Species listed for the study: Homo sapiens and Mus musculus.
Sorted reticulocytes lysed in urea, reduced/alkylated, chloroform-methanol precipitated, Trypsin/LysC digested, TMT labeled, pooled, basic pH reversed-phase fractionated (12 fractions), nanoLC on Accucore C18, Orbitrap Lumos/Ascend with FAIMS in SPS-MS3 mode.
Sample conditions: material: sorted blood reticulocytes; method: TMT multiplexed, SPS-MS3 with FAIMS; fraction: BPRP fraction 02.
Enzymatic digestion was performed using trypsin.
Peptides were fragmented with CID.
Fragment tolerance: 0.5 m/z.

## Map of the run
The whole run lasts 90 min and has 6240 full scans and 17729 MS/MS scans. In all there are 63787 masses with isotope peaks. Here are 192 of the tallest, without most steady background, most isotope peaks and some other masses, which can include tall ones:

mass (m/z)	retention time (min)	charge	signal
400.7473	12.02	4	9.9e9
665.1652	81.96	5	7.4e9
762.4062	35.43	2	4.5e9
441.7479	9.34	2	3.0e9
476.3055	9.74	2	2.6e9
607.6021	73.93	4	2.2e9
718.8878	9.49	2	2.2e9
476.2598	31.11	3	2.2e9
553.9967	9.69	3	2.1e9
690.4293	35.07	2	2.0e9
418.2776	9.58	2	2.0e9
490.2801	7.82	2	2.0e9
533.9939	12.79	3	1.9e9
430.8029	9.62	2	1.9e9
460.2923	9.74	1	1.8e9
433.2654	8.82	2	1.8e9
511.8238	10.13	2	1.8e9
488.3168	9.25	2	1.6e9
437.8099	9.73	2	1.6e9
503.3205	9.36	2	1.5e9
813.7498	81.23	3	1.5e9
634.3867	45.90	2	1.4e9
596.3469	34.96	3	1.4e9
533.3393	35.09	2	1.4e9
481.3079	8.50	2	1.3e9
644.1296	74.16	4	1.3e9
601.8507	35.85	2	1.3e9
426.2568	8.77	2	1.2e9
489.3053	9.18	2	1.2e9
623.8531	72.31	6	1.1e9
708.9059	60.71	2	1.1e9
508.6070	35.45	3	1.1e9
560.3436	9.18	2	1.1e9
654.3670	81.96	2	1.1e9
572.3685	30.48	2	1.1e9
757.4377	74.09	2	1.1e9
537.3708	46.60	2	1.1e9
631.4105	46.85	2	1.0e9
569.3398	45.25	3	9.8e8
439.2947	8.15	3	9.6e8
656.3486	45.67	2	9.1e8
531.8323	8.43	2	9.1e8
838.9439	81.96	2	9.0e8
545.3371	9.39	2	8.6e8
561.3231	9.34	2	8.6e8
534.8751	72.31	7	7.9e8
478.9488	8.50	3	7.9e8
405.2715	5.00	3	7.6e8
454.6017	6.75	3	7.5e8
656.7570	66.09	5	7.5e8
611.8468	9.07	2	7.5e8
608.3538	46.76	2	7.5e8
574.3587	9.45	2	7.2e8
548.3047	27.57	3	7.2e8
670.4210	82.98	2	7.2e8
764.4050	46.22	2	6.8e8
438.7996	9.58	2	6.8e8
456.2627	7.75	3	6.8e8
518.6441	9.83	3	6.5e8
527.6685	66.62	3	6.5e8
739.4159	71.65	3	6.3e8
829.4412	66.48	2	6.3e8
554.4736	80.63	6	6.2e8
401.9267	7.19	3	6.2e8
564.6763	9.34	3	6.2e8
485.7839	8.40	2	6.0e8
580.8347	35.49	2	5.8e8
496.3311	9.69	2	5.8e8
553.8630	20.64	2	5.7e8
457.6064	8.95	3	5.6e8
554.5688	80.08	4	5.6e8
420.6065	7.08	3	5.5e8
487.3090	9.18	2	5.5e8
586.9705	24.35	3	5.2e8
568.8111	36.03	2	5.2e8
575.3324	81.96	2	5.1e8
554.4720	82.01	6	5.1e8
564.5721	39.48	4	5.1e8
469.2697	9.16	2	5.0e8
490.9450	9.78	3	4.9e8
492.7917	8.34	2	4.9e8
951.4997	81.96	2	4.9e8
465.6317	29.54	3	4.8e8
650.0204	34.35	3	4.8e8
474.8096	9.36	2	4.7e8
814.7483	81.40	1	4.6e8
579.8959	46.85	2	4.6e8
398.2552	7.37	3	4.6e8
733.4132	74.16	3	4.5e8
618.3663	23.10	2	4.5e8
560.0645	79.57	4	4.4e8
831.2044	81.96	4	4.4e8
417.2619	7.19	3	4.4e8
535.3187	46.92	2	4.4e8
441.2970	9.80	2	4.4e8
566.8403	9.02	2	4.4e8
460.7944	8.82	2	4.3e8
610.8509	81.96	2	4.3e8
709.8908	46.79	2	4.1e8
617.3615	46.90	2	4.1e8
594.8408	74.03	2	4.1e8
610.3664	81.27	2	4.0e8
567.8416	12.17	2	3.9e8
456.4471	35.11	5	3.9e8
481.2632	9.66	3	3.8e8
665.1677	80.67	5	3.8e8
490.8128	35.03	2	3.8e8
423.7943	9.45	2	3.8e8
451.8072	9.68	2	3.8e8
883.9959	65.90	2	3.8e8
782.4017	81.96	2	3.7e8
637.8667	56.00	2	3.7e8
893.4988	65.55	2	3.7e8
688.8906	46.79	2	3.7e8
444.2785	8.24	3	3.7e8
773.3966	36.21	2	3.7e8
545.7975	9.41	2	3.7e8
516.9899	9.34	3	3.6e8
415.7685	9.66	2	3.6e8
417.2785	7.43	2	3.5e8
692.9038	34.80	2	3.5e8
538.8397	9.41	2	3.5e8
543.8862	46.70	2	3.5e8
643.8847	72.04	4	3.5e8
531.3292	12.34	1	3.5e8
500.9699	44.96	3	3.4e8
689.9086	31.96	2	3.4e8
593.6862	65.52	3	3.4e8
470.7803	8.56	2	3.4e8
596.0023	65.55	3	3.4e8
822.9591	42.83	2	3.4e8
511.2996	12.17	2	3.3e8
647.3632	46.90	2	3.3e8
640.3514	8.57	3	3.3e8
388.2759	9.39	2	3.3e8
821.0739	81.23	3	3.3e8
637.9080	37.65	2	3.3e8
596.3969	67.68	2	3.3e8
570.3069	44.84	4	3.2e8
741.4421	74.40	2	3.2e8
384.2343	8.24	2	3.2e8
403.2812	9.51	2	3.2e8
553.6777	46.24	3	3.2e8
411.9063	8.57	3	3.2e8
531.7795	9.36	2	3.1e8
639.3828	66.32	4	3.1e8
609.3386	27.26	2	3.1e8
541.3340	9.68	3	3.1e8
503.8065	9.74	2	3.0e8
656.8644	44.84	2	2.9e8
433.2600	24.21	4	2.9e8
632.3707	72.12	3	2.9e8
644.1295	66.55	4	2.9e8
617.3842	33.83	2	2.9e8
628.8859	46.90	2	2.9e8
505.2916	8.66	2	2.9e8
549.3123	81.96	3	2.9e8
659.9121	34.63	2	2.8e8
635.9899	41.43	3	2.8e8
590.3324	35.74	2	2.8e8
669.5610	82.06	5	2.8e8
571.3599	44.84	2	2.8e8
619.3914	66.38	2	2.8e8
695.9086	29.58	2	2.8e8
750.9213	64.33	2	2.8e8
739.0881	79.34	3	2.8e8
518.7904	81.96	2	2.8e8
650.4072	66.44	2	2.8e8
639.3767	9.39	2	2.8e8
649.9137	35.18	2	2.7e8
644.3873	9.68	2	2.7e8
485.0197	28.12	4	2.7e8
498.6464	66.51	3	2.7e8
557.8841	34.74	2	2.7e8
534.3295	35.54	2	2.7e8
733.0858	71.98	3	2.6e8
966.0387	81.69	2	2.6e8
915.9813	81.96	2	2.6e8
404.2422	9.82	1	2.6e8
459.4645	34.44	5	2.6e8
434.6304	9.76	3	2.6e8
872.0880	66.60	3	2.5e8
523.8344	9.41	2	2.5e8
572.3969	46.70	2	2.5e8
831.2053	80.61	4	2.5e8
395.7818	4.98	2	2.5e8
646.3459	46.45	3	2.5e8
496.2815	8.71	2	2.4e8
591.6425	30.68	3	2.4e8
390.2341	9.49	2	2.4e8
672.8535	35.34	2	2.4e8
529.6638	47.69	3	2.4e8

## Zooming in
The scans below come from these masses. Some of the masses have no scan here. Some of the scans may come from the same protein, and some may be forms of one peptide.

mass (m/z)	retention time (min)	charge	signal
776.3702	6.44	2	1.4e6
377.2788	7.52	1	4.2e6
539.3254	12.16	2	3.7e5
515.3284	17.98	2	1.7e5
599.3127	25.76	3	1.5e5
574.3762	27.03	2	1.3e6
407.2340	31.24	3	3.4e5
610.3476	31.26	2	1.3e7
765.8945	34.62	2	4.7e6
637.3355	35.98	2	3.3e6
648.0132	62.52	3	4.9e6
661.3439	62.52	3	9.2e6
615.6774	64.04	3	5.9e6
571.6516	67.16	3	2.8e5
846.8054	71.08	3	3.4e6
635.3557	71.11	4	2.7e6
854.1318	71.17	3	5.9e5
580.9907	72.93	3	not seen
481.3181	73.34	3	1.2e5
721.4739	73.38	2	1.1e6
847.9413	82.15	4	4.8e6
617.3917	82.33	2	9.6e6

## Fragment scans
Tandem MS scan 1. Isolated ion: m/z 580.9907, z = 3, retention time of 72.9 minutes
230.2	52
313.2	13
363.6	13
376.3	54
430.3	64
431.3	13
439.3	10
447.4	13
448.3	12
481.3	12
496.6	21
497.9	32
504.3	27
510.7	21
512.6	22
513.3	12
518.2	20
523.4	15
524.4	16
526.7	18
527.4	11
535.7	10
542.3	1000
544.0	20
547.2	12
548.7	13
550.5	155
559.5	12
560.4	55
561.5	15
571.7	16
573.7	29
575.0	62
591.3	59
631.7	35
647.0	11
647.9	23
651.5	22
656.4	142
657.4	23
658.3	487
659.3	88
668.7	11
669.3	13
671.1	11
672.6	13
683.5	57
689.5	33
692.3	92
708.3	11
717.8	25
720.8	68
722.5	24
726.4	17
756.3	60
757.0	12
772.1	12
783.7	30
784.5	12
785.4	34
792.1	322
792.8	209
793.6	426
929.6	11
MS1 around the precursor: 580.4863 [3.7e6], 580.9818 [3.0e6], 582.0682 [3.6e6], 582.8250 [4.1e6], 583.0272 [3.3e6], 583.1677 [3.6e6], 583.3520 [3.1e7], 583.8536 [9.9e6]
Candidate: no confident match

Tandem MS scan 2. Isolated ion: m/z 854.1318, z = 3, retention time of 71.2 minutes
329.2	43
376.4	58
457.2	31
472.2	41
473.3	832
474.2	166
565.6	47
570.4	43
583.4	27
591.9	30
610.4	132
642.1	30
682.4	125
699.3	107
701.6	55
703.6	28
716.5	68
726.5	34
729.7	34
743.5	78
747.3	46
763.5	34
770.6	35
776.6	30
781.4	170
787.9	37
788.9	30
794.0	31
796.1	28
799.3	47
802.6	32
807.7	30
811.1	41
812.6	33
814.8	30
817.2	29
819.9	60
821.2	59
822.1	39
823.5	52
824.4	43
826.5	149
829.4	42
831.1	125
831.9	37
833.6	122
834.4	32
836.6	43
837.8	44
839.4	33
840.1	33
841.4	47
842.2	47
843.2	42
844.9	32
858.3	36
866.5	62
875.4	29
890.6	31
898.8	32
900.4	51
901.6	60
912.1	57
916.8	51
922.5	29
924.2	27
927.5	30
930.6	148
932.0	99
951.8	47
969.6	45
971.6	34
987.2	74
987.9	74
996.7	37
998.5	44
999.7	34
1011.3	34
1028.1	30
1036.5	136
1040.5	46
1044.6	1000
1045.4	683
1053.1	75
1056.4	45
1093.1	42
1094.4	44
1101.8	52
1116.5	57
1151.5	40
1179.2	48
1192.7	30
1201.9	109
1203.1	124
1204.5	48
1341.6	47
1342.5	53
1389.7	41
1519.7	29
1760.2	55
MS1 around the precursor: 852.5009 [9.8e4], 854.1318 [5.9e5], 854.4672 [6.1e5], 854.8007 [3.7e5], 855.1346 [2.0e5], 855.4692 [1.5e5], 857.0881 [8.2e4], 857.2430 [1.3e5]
Candidate: unassigned

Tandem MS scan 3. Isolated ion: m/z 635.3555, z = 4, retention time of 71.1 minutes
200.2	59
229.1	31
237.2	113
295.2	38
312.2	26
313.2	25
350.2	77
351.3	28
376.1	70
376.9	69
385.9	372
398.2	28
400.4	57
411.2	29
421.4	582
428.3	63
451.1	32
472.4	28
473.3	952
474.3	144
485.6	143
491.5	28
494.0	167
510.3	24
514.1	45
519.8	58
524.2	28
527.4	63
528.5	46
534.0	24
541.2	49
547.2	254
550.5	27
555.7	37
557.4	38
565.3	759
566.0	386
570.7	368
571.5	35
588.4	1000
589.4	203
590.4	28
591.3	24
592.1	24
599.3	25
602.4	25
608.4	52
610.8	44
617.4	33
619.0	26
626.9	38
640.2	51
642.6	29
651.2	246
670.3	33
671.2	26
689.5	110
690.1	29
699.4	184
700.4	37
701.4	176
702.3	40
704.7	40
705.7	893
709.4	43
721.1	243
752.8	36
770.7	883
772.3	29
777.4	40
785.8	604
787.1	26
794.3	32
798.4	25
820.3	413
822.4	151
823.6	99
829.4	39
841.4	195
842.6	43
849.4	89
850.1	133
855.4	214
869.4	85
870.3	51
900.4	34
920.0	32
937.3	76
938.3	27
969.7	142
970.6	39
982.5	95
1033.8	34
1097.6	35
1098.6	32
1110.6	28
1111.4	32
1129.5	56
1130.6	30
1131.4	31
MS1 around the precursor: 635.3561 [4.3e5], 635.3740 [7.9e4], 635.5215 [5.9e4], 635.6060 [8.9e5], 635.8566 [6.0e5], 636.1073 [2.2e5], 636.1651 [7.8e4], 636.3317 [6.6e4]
Candidate: [+229.1629]-VQIEAAQC[+57.0215]PDVVVAQIDPK[+229.1629]
P(correct): 99%
From: Gem-associated protein 2 (Gemin2, Q9CQQ4)
What each peak is: 237.2 y2^2, 376.1 y1, 385.9 b5^2, 421.4 b6^2, 473.3 y2, 474.3 y2+i, 565.3 b8^2, 588.4 y3, 589.4 y3+i, 699.4 b4, 700.4 b4+i, 701.4 y4, 702.3 y4+i, 705.7 y11^2, 721.1 b11^2, 770.7 b12^2, 785.8 y12^2, 820.3 b13^2, 829.4 y5, 841.4 b6, 842.6 b6+i, 849.4 y13^2, 855.4 b14^2, 969.7 b7, 970.6 b7+i, 982.5 y7-NH3, 1129.5 b8, 1130.6 b8+i

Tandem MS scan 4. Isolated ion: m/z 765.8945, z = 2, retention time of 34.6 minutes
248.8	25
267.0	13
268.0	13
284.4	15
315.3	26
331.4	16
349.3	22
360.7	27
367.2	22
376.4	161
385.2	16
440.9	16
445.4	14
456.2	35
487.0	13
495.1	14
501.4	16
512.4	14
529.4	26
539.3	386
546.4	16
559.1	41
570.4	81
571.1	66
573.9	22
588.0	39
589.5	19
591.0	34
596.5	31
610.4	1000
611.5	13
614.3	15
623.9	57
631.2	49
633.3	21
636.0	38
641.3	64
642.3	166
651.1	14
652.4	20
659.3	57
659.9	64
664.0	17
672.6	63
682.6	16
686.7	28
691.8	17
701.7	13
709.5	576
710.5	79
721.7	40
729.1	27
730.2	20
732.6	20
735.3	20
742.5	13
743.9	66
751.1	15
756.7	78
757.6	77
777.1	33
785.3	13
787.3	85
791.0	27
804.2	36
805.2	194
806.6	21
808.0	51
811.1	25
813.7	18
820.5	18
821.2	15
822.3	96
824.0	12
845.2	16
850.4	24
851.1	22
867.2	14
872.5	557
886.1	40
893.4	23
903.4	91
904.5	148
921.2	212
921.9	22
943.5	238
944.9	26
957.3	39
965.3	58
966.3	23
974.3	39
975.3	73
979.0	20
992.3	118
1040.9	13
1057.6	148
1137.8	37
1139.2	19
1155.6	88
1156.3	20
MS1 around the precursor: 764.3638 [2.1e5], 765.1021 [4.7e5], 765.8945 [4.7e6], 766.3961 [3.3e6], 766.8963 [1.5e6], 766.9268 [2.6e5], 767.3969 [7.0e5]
Candidate: IGDGMNAYVAYK[+229.1629]
P(correct): 99%
From: Sorting nexin-1 (Snx1, Q9WV80)
What each peak is: 315.3 a4, 376.4 y1, 456.2 b5-H2O, 539.3 y2, 570.4 b6-H2O, 610.4 y3, 611.5 y3+i, 641.3 b7-H2O, 642.3 b7-NH3, 659.3 b7, 709.5 y4, 710.5 y4+i, 805.2 b8-NH3, 822.3 b8, 872.5 y5, 893.4 a9, 903.4 b9-H2O, 904.5 b9-NH3, 921.2 b9, 943.5 y6, 975.3 b10-NH3, 992.3 b10, 1057.6 y7, 1155.6 b11

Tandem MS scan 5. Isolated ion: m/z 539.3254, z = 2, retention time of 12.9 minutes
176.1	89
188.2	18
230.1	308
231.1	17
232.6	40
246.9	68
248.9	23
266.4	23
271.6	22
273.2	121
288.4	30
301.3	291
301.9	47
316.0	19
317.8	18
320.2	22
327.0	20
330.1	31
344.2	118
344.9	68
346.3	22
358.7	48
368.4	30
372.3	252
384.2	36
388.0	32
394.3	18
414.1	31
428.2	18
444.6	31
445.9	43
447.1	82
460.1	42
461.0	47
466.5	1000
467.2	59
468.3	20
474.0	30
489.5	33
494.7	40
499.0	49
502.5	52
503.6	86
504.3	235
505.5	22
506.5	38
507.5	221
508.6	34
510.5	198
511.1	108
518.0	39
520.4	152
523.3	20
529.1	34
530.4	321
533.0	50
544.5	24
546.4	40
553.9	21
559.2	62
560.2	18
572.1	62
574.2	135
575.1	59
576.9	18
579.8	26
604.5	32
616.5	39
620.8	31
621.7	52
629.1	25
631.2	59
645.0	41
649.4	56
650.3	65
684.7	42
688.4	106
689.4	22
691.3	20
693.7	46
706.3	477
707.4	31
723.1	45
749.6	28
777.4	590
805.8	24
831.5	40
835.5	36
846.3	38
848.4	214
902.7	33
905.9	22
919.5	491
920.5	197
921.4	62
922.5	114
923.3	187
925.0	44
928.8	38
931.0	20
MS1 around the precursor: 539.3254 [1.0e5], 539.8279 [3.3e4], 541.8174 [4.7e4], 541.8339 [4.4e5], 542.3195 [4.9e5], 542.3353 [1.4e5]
Candidate: unknown

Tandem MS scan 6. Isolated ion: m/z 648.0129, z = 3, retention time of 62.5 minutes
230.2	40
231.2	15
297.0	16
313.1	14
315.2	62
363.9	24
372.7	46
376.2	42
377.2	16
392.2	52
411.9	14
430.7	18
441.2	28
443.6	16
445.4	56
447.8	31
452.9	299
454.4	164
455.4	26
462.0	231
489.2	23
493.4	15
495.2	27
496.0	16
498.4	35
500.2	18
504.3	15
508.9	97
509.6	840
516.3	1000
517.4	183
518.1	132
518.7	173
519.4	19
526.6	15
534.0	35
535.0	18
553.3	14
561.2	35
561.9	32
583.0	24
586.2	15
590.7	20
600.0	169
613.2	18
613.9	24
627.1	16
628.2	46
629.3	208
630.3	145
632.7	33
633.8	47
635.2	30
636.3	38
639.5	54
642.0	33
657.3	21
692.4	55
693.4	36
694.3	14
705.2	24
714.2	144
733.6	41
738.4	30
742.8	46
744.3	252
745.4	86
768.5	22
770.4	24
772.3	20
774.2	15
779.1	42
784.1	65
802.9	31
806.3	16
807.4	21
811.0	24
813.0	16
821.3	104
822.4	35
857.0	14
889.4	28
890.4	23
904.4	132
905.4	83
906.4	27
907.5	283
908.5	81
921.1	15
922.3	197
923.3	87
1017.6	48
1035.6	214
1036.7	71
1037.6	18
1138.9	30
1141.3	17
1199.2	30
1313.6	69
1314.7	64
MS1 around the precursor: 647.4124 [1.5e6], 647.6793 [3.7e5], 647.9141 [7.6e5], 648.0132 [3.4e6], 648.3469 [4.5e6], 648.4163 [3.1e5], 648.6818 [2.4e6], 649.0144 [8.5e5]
Candidate: [+229.1629]-TTEMETIYDLGT[-18.0106]K[+229.1629]
P(correct): 90%
From: RuvB-like 2 (Ruvbl2, Q9WTM5)
What each peak is: 230.2 y2^2, 315.2 y4^2, 372.7 y5^2, 376.2 y1, 452.9 b6-H2O^2, 454.4 y6^2, 462.0 b6^2, 509.6 b7-H2O^2, 516.3 y3, 517.4 y3+i, 518.7 b7^2, 561.2 b3, 600.0 b8^2, 629.3 y4, 657.3 b9^2, 692.4 b4, 714.2 b10^2, 744.3 y5, 745.4 y5+i, 821.3 b5, 822.4 b5+i, 889.4 y6-H2O, 904.4 b6-H2O, 905.4 b6-H2O+i, 907.5 y6, 908.5 y6+i, 922.3 b6, 923.3 b6+i, 1313.6 b9, 1314.7 b9+i

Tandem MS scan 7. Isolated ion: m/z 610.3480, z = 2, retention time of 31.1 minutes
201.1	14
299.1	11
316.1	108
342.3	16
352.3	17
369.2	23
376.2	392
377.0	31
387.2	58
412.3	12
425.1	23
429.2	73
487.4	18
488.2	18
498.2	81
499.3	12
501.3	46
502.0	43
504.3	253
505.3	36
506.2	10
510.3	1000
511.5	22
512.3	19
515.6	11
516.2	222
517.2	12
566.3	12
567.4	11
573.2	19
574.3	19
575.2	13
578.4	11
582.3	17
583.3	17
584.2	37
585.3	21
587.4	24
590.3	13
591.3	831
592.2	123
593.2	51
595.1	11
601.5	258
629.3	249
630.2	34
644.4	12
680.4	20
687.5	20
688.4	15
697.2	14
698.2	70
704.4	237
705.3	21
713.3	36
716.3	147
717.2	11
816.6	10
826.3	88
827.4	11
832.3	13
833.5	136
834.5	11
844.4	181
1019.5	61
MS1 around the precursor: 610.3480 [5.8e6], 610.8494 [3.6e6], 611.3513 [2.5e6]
Candidate: TVWEISQK[+229.1629]
P(correct): 99%
From: Ribonucleoside-diphosphate reductase large subunit (Rrm1, P07742)
What each peak is: 369.2 b3-H2O, 376.2 y1, 387.2 b3, 498.2 b4-H2O, 499.3 b4-H2O+i, 501.3 y6-H2O^2, 504.3 y2, 505.3 y2+i, 510.3 y6^2, 516.2 b4, 517.2 b4+i, 591.3 y3, 592.2 y3+i, 601.5 prec-H2O^2, 629.3 b5, 630.2 b5+i, 687.5 y4-NH3, 698.2 b6-H2O, 704.4 y4, 705.3 y4+i, 716.3 b6, 717.2 b6+i, 826.3 b7-H2O, 833.5 y5, 834.5 y5+i, 844.4 b7, 1019.5 y6

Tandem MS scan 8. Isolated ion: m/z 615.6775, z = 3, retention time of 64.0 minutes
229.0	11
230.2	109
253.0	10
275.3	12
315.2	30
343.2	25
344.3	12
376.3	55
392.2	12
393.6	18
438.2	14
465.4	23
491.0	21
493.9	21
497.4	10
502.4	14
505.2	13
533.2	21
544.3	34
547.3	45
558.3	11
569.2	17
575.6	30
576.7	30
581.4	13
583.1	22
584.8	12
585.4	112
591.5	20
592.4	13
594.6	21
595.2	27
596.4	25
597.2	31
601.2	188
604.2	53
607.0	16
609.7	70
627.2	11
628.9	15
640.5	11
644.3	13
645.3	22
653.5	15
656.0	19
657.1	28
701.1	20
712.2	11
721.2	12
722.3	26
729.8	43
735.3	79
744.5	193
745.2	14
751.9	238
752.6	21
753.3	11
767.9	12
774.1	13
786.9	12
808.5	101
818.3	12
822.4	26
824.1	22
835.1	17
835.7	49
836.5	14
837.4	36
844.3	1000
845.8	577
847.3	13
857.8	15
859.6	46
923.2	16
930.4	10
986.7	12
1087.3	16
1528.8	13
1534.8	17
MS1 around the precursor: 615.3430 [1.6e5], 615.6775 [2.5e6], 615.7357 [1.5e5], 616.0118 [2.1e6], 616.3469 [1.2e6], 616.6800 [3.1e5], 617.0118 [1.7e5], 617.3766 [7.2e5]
Candidate: unknown

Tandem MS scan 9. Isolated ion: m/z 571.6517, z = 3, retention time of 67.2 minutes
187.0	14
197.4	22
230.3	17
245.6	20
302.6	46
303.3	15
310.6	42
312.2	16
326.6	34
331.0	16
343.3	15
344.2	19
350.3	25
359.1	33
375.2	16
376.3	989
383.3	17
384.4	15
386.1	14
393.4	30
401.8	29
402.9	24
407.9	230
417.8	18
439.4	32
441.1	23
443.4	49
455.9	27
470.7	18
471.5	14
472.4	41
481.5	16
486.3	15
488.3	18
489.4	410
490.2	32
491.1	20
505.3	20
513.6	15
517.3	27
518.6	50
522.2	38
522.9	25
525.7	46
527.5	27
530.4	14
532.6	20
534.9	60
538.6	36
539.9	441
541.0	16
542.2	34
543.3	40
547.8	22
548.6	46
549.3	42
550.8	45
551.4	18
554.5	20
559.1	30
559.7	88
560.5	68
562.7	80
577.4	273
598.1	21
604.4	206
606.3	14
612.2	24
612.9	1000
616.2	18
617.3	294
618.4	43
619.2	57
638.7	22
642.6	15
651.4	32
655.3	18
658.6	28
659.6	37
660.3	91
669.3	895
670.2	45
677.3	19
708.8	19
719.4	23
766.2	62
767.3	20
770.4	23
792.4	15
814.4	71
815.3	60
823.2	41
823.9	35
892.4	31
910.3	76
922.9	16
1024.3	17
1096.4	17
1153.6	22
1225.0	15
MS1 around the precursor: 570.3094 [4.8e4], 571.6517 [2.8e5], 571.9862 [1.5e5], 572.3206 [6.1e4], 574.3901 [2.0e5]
Candidate: [+229.1629]-EPYFGSWGALK[+229.1629]
P(correct): 99%
From: Inhibitor of carbonic anhydrase (Inhca, Q9DBD0)
What each peak is: 376.3 y1, 489.4 y2, 490.2 y2+i, 539.9 b7-H2O^2, 543.3 y3-NH3, 547.8 y8^2, 560.5 y3, 577.4 b8^2, 612.9 b9^2, 617.3 y4, 618.4 y4+i, 619.2 b3, 660.3 b10-H2O^2, 669.3 b10^2, 766.2 b4, 767.3 b4+i, 823.2 b5, 910.3 b6, 1153.6 b8

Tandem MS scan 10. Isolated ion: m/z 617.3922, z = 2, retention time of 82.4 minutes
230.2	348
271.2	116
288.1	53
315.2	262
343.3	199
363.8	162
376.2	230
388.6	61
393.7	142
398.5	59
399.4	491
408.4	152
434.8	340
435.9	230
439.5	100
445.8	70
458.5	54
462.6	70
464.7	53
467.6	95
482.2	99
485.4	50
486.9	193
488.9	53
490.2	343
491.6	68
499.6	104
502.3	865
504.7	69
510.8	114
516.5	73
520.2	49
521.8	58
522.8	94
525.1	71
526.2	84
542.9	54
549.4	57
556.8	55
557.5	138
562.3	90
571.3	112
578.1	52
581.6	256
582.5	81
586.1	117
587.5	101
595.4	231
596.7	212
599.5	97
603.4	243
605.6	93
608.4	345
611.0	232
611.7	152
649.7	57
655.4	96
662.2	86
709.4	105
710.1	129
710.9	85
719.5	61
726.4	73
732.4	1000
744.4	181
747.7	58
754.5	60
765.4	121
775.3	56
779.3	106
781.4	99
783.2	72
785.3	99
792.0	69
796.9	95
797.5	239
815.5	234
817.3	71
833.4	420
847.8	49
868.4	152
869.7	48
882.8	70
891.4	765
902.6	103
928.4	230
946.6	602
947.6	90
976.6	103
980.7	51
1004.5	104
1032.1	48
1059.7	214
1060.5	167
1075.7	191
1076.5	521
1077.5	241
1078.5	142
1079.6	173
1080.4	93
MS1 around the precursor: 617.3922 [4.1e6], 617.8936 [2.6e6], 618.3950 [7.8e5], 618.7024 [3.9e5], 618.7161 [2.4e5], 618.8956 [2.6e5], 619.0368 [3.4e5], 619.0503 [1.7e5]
Candidate: [+229.1629]-LFIETLLR
P(correct): 99%
From: Kinetochore-associated protein 1 (Kntc1, Q8C3Y4)
What each peak is: 271.2 y2-NH3, 288.1 y2, 315.2 a1, 343.3 b1, 485.4 y4-NH3, 490.2 b2, 502.3 y4, 603.4 b3, 608.4 prec-H2O^2, 726.4 y6-H2O, 732.4 b4, 744.4 y6, 815.5 b5-H2O, 833.4 b5, 891.4 y7, 946.6 b6, 947.6 b6+i, 1059.7 b7, 1060.5 b7+i

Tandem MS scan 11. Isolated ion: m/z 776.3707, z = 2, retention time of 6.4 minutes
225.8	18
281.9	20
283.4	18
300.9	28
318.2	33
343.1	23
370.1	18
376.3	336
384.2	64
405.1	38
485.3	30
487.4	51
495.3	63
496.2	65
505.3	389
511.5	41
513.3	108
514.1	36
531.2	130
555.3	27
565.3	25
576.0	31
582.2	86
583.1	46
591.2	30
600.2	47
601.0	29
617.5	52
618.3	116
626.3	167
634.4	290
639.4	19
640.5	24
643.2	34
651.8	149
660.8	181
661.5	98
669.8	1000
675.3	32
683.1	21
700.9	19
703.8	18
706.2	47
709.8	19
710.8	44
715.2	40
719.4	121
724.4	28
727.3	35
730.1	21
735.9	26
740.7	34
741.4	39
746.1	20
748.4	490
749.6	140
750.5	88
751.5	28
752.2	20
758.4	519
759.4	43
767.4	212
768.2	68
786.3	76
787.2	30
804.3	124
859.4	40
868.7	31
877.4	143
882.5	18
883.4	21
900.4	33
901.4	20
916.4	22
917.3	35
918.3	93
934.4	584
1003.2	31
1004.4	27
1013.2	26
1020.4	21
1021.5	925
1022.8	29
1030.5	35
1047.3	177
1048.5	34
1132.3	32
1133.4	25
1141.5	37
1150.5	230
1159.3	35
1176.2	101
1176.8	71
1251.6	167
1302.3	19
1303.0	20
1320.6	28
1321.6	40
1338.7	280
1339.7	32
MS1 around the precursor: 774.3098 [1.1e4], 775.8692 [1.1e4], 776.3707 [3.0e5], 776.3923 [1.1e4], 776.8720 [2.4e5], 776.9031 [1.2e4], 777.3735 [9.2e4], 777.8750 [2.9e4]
Candidate: NVSTESGENEEK[+229.1629]
P(correct): 99%
From: C-Jun-amino-terminal kinase-interacting protein 4 (Spag9, Q58A65)
What each peak is: 376.3 y1, 384.2 b4-H2O, 505.3 y2, 513.3 b5-H2O, 531.2 b5, 600.2 b6-H2O, 618.3 b6, 626.3 y9^2, 634.4 y3, 660.8 y10-H2O^2, 669.8 y10^2, 675.3 b7, 719.4 y11^2, 748.4 y4, 767.4 prec-H2O^2, 786.3 b8-H2O, 787.2 b8-H2O+i, 804.3 b8, 859.4 y5-H2O, 877.4 y5, 900.4 b9-H2O, 916.4 y6-H2O, 918.3 b9, 934.4 y6, 1004.4 y7-NH3, 1021.5 y7, 1047.3 b10, 1048.5 b10+i, 1150.5 y8, 1251.6 y9, 1320.6 y10-H2O, 1321.6 y10-NH3, 1338.7 y10, 1339.7 y10+i

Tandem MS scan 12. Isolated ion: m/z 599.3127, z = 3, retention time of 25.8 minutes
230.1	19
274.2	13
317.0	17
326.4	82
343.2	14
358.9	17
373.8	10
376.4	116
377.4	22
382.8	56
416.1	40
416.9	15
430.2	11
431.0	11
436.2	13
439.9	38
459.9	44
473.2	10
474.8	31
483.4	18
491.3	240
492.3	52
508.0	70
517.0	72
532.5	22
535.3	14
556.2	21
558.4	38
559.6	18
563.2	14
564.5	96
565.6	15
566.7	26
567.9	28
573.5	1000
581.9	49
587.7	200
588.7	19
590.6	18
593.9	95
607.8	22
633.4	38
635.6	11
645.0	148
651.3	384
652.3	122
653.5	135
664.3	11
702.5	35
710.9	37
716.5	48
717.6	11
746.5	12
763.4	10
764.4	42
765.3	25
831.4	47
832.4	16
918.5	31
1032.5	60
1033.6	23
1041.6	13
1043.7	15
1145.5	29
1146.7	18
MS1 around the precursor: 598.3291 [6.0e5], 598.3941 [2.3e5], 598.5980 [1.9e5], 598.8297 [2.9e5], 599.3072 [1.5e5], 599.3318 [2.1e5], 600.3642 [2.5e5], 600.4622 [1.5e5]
Candidate: [+229.1629]-LSQSADSNLC[+57.0215]DK[+229.1629]
P(correct): 99%
From: Armadillo repeat-containing protein 8 (Armc8, Q9DBR3)
What each peak is: 326.4 y3^2, 376.4 y1, 377.4 y1+i, 382.8 y4^2, 416.1 b6^2, 439.9 y5^2, 459.9 b7^2, 491.3 y2, 492.3 y2+i, 517.0 b8^2, 558.4 b3, 564.5 b9-H2O^2, 573.5 b9^2, 633.4 y3-H2O, 651.3 y3, 652.3 y3+i, 653.5 b10^2, 710.9 b11^2, 716.5 b5, 717.6 b5+i, 764.4 y4, 765.3 y4+i, 831.4 b6, 832.4 b6+i, 918.5 b7, 1032.5 b8, 1033.6 b8+i, 1145.5 b9, 1146.7 b9+i

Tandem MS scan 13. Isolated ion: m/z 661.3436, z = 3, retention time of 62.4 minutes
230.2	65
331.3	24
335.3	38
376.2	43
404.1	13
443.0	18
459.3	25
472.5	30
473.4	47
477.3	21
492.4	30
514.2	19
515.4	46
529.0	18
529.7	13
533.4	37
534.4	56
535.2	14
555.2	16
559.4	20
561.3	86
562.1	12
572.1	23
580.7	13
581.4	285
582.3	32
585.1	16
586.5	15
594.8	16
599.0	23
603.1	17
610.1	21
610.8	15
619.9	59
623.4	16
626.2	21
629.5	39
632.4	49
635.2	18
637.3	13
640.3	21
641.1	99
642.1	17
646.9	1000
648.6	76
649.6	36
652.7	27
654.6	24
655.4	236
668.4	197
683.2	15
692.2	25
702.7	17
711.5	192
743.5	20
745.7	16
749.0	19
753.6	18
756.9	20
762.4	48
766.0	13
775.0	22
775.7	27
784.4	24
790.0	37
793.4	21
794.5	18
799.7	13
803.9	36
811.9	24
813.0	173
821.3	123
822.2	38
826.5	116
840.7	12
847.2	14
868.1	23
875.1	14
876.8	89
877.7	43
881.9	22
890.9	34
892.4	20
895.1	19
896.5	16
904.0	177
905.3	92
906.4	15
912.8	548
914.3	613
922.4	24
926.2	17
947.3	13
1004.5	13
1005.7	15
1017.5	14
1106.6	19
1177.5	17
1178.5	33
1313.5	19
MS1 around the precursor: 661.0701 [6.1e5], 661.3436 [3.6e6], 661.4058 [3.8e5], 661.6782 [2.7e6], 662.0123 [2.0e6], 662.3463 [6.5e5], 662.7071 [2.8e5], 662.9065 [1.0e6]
Against scan 6, this peptide measures about 39.99 Da heavier. Recurring here: that scan's b3, b4, b5, b6 and y1. Shifted by that mass: that scan's y5 to 784.4.
Candidate: [+229.1629]-TTEMETIYDLGTK[+229.1629] plus a sodium ion in place of a proton (+21.982 Da), site not determined
P(correct): 90%
From: RuvB-like 2 (Ruvbl2, Q9WTM5)
What each peak is: 331.3 b1, 376.2 y1, 459.3 y2-H2O, 477.3 y2, 534.4 y3, 535.2 y3+i, 561.3 b3, 562.1 b3+i, 581.4 y8^2, 655.4 prec-H2O^3, 668.4 b9^2, 692.2 b4, 711.5 y10^2, 784.4 y5, 803.9 b12^2, 821.3 b5, 822.2 b5+i, 826.5 y12^2, 922.4 b6

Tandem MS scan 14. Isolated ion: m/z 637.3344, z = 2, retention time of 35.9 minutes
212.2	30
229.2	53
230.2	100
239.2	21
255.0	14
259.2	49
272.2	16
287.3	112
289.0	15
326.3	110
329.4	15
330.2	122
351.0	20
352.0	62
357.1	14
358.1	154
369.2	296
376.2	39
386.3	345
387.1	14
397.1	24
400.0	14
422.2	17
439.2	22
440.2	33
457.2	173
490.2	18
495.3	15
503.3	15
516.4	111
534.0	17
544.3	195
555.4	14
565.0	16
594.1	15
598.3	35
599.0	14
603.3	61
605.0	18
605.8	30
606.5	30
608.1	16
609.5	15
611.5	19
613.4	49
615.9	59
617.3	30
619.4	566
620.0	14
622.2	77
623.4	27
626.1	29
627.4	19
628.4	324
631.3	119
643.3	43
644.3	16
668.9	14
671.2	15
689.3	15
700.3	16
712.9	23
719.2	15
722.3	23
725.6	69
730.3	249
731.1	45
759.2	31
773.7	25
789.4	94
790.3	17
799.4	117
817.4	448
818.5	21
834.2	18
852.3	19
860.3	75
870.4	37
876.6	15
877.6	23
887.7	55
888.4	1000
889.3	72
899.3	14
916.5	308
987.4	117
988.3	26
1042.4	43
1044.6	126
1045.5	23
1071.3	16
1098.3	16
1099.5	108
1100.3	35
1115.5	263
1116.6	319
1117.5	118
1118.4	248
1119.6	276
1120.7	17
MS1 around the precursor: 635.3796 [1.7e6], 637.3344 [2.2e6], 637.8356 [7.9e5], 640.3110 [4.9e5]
Candidate: [+229.1629]-GAWSWAPGGR
P(correct): 99%
From: E3 ubiquitin-protein ligase RNF181 (Rnf181, Q9CY62)
What each peak is: 229.2 y5^2, 259.2 a1, 287.3 b1, 330.2 a2, 358.1 b2, 369.2 y4-NH3, 386.3 y4, 387.1 y4+i, 439.2 y5-H2O, 440.2 y5-NH3, 457.2 y5, 516.4 a3, 544.3 b3, 603.3 a4, 613.4 b4-H2O, 628.4 prec-H2O^2, 631.3 b4, 643.3 y6, 644.3 y6+i, 730.3 y7, 731.1 y7+i, 799.4 b5-H2O, 817.4 b5, 818.5 b5+i, 870.4 b6-H2O, 888.4 b6, 889.3 b6+i, 916.5 y8, 987.4 y9, 988.3 y9+i, 1042.4 b8, 1099.5 b9

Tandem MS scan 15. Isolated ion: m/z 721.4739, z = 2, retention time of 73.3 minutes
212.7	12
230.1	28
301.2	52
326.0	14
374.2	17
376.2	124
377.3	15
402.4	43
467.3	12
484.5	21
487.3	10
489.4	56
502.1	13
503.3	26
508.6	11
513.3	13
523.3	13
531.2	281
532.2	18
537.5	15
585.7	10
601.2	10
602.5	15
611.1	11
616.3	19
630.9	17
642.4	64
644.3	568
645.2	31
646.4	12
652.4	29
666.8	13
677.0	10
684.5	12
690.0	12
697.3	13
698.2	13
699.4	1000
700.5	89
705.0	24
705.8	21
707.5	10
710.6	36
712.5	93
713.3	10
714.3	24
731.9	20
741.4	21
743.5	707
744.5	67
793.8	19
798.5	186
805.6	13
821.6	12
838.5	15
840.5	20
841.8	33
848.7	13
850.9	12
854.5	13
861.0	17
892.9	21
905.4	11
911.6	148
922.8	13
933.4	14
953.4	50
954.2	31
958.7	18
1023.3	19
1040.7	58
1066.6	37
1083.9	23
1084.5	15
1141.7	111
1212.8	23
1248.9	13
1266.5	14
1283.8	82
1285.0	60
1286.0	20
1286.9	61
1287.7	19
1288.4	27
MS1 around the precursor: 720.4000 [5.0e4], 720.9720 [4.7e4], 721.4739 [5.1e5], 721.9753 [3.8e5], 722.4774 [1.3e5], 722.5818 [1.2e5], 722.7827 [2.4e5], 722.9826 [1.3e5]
Candidate: [+229.1629]-ATELVPLLK[+229.1629]
P(correct): 99%
From: Kinetochore-associated protein 1 (Kntc1, Q8C3Y4)
What each peak is: 301.2 b1, 376.2 y1, 377.3 y1+i, 402.4 b2, 489.4 y2, 503.3 a3, 531.2 b3, 532.2 b3+i, 644.3 b4, 645.2 b4+i, 699.4 y4, 700.5 y4+i, 712.5 prec-H2O^2, 743.5 b5, 744.5 b5+i, 798.5 y5, 911.6 y6, 953.4 b7, 1040.7 y7, 1066.6 b8, 1141.7 y8

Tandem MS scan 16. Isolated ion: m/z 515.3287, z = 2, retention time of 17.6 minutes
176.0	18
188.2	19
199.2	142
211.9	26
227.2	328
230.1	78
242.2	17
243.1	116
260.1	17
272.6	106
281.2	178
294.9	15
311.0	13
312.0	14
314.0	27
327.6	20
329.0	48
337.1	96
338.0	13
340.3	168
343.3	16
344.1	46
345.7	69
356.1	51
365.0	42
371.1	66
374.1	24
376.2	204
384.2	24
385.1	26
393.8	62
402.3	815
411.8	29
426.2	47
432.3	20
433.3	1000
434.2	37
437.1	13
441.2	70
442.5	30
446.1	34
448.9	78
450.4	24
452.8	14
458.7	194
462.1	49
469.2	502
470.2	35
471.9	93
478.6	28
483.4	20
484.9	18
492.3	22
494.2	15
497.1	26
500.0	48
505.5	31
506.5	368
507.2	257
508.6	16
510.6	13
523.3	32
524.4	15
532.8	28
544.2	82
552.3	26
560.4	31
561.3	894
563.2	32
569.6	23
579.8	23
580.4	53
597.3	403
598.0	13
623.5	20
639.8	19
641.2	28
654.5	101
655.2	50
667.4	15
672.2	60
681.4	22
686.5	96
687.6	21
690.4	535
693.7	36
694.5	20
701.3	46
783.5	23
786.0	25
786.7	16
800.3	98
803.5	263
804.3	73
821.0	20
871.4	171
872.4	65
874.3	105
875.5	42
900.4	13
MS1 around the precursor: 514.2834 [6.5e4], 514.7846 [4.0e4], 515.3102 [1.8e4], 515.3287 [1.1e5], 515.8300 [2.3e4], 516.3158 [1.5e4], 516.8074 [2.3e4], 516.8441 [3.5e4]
Candidate: ILLEQGK[+229.1629]
P(correct): 98%
From: Citrate synthase, mitochondrial (Cs, Q9CZU6) (or a close relative)
What each peak is: 199.2 a2, 227.2 b2, 340.3 b3, 376.2 y1, 402.3 y5^2, 433.3 y2, 434.2 y2+i, 458.7 y6^2, 469.2 b4, 470.2 b4+i, 506.5 prec-H2O^2, 561.3 y3, 580.4 b5-NH3, 597.3 b5, 654.5 b6, 690.4 y4, 803.5 y5

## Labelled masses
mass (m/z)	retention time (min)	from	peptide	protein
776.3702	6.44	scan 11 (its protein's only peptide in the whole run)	NVSTESGENEEK[+229.1629]	Spag9 (rests on one peptide)
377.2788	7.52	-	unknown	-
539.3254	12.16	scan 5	unknown	-
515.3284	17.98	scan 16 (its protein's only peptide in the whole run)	ILLEQGK[+229.1629]	Cs (or a close relative) (rests on one peptide)
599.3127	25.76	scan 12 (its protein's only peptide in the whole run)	[+229.1629]-LSQSADSNLC[+57.0215]DK[+229.1629]	Armc8 (rests on one peptide)
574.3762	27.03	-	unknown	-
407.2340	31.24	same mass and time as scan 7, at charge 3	TVWEISQK[+229.1629]	Rrm1
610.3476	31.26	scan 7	TVWEISQK[+229.1629]	Rrm1
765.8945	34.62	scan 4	IGDGMNAYVAYK[+229.1629]	Snx1
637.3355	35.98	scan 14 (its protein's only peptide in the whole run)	[+229.1629]-GAWSWAPGGR	Rnf181 (rests on one peptide)
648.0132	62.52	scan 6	[+229.1629]-TTEMETIYDLGT[-18.0106]K[+229.1629]	Ruvbl2
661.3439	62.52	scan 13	[+229.1629]-TTEMETIYDLGTK[+229.1629] with a sodium ion in place of a proton (+21.982 Da) (unlocalised)	Ruvbl2
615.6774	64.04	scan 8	unknown	-
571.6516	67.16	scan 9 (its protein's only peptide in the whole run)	[+229.1629]-EPYFGSWGALK[+229.1629]	Inhca (rests on one peptide)
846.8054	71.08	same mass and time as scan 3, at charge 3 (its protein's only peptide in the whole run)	[+229.1629]-VQIEAAQC[+57.0215]PDVVVAQIDPK[+229.1629]	Gemin2 (rests on one peptide)
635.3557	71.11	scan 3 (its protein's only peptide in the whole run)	[+229.1629]-VQIEAAQC[+57.0215]PDVVVAQIDPK[+229.1629]	Gemin2 (rests on one peptide)
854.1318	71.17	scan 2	unknown	-
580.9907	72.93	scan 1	unknown	-
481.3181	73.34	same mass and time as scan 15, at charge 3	[+229.1629]-ATELVPLLK[+229.1629]	Kntc1
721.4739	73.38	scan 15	[+229.1629]-ATELVPLLK[+229.1629]	Kntc1
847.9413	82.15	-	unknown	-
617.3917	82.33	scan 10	[+229.1629]-LFIETLLR	Kntc1

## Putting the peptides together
- Scans 10 and 15: 2 peptides of Kinetochore-associated protein 1 (Kntc1, Q8C3Y4). These scans cover residues 1464-1471 and 1497-1505 of its 2207 residues.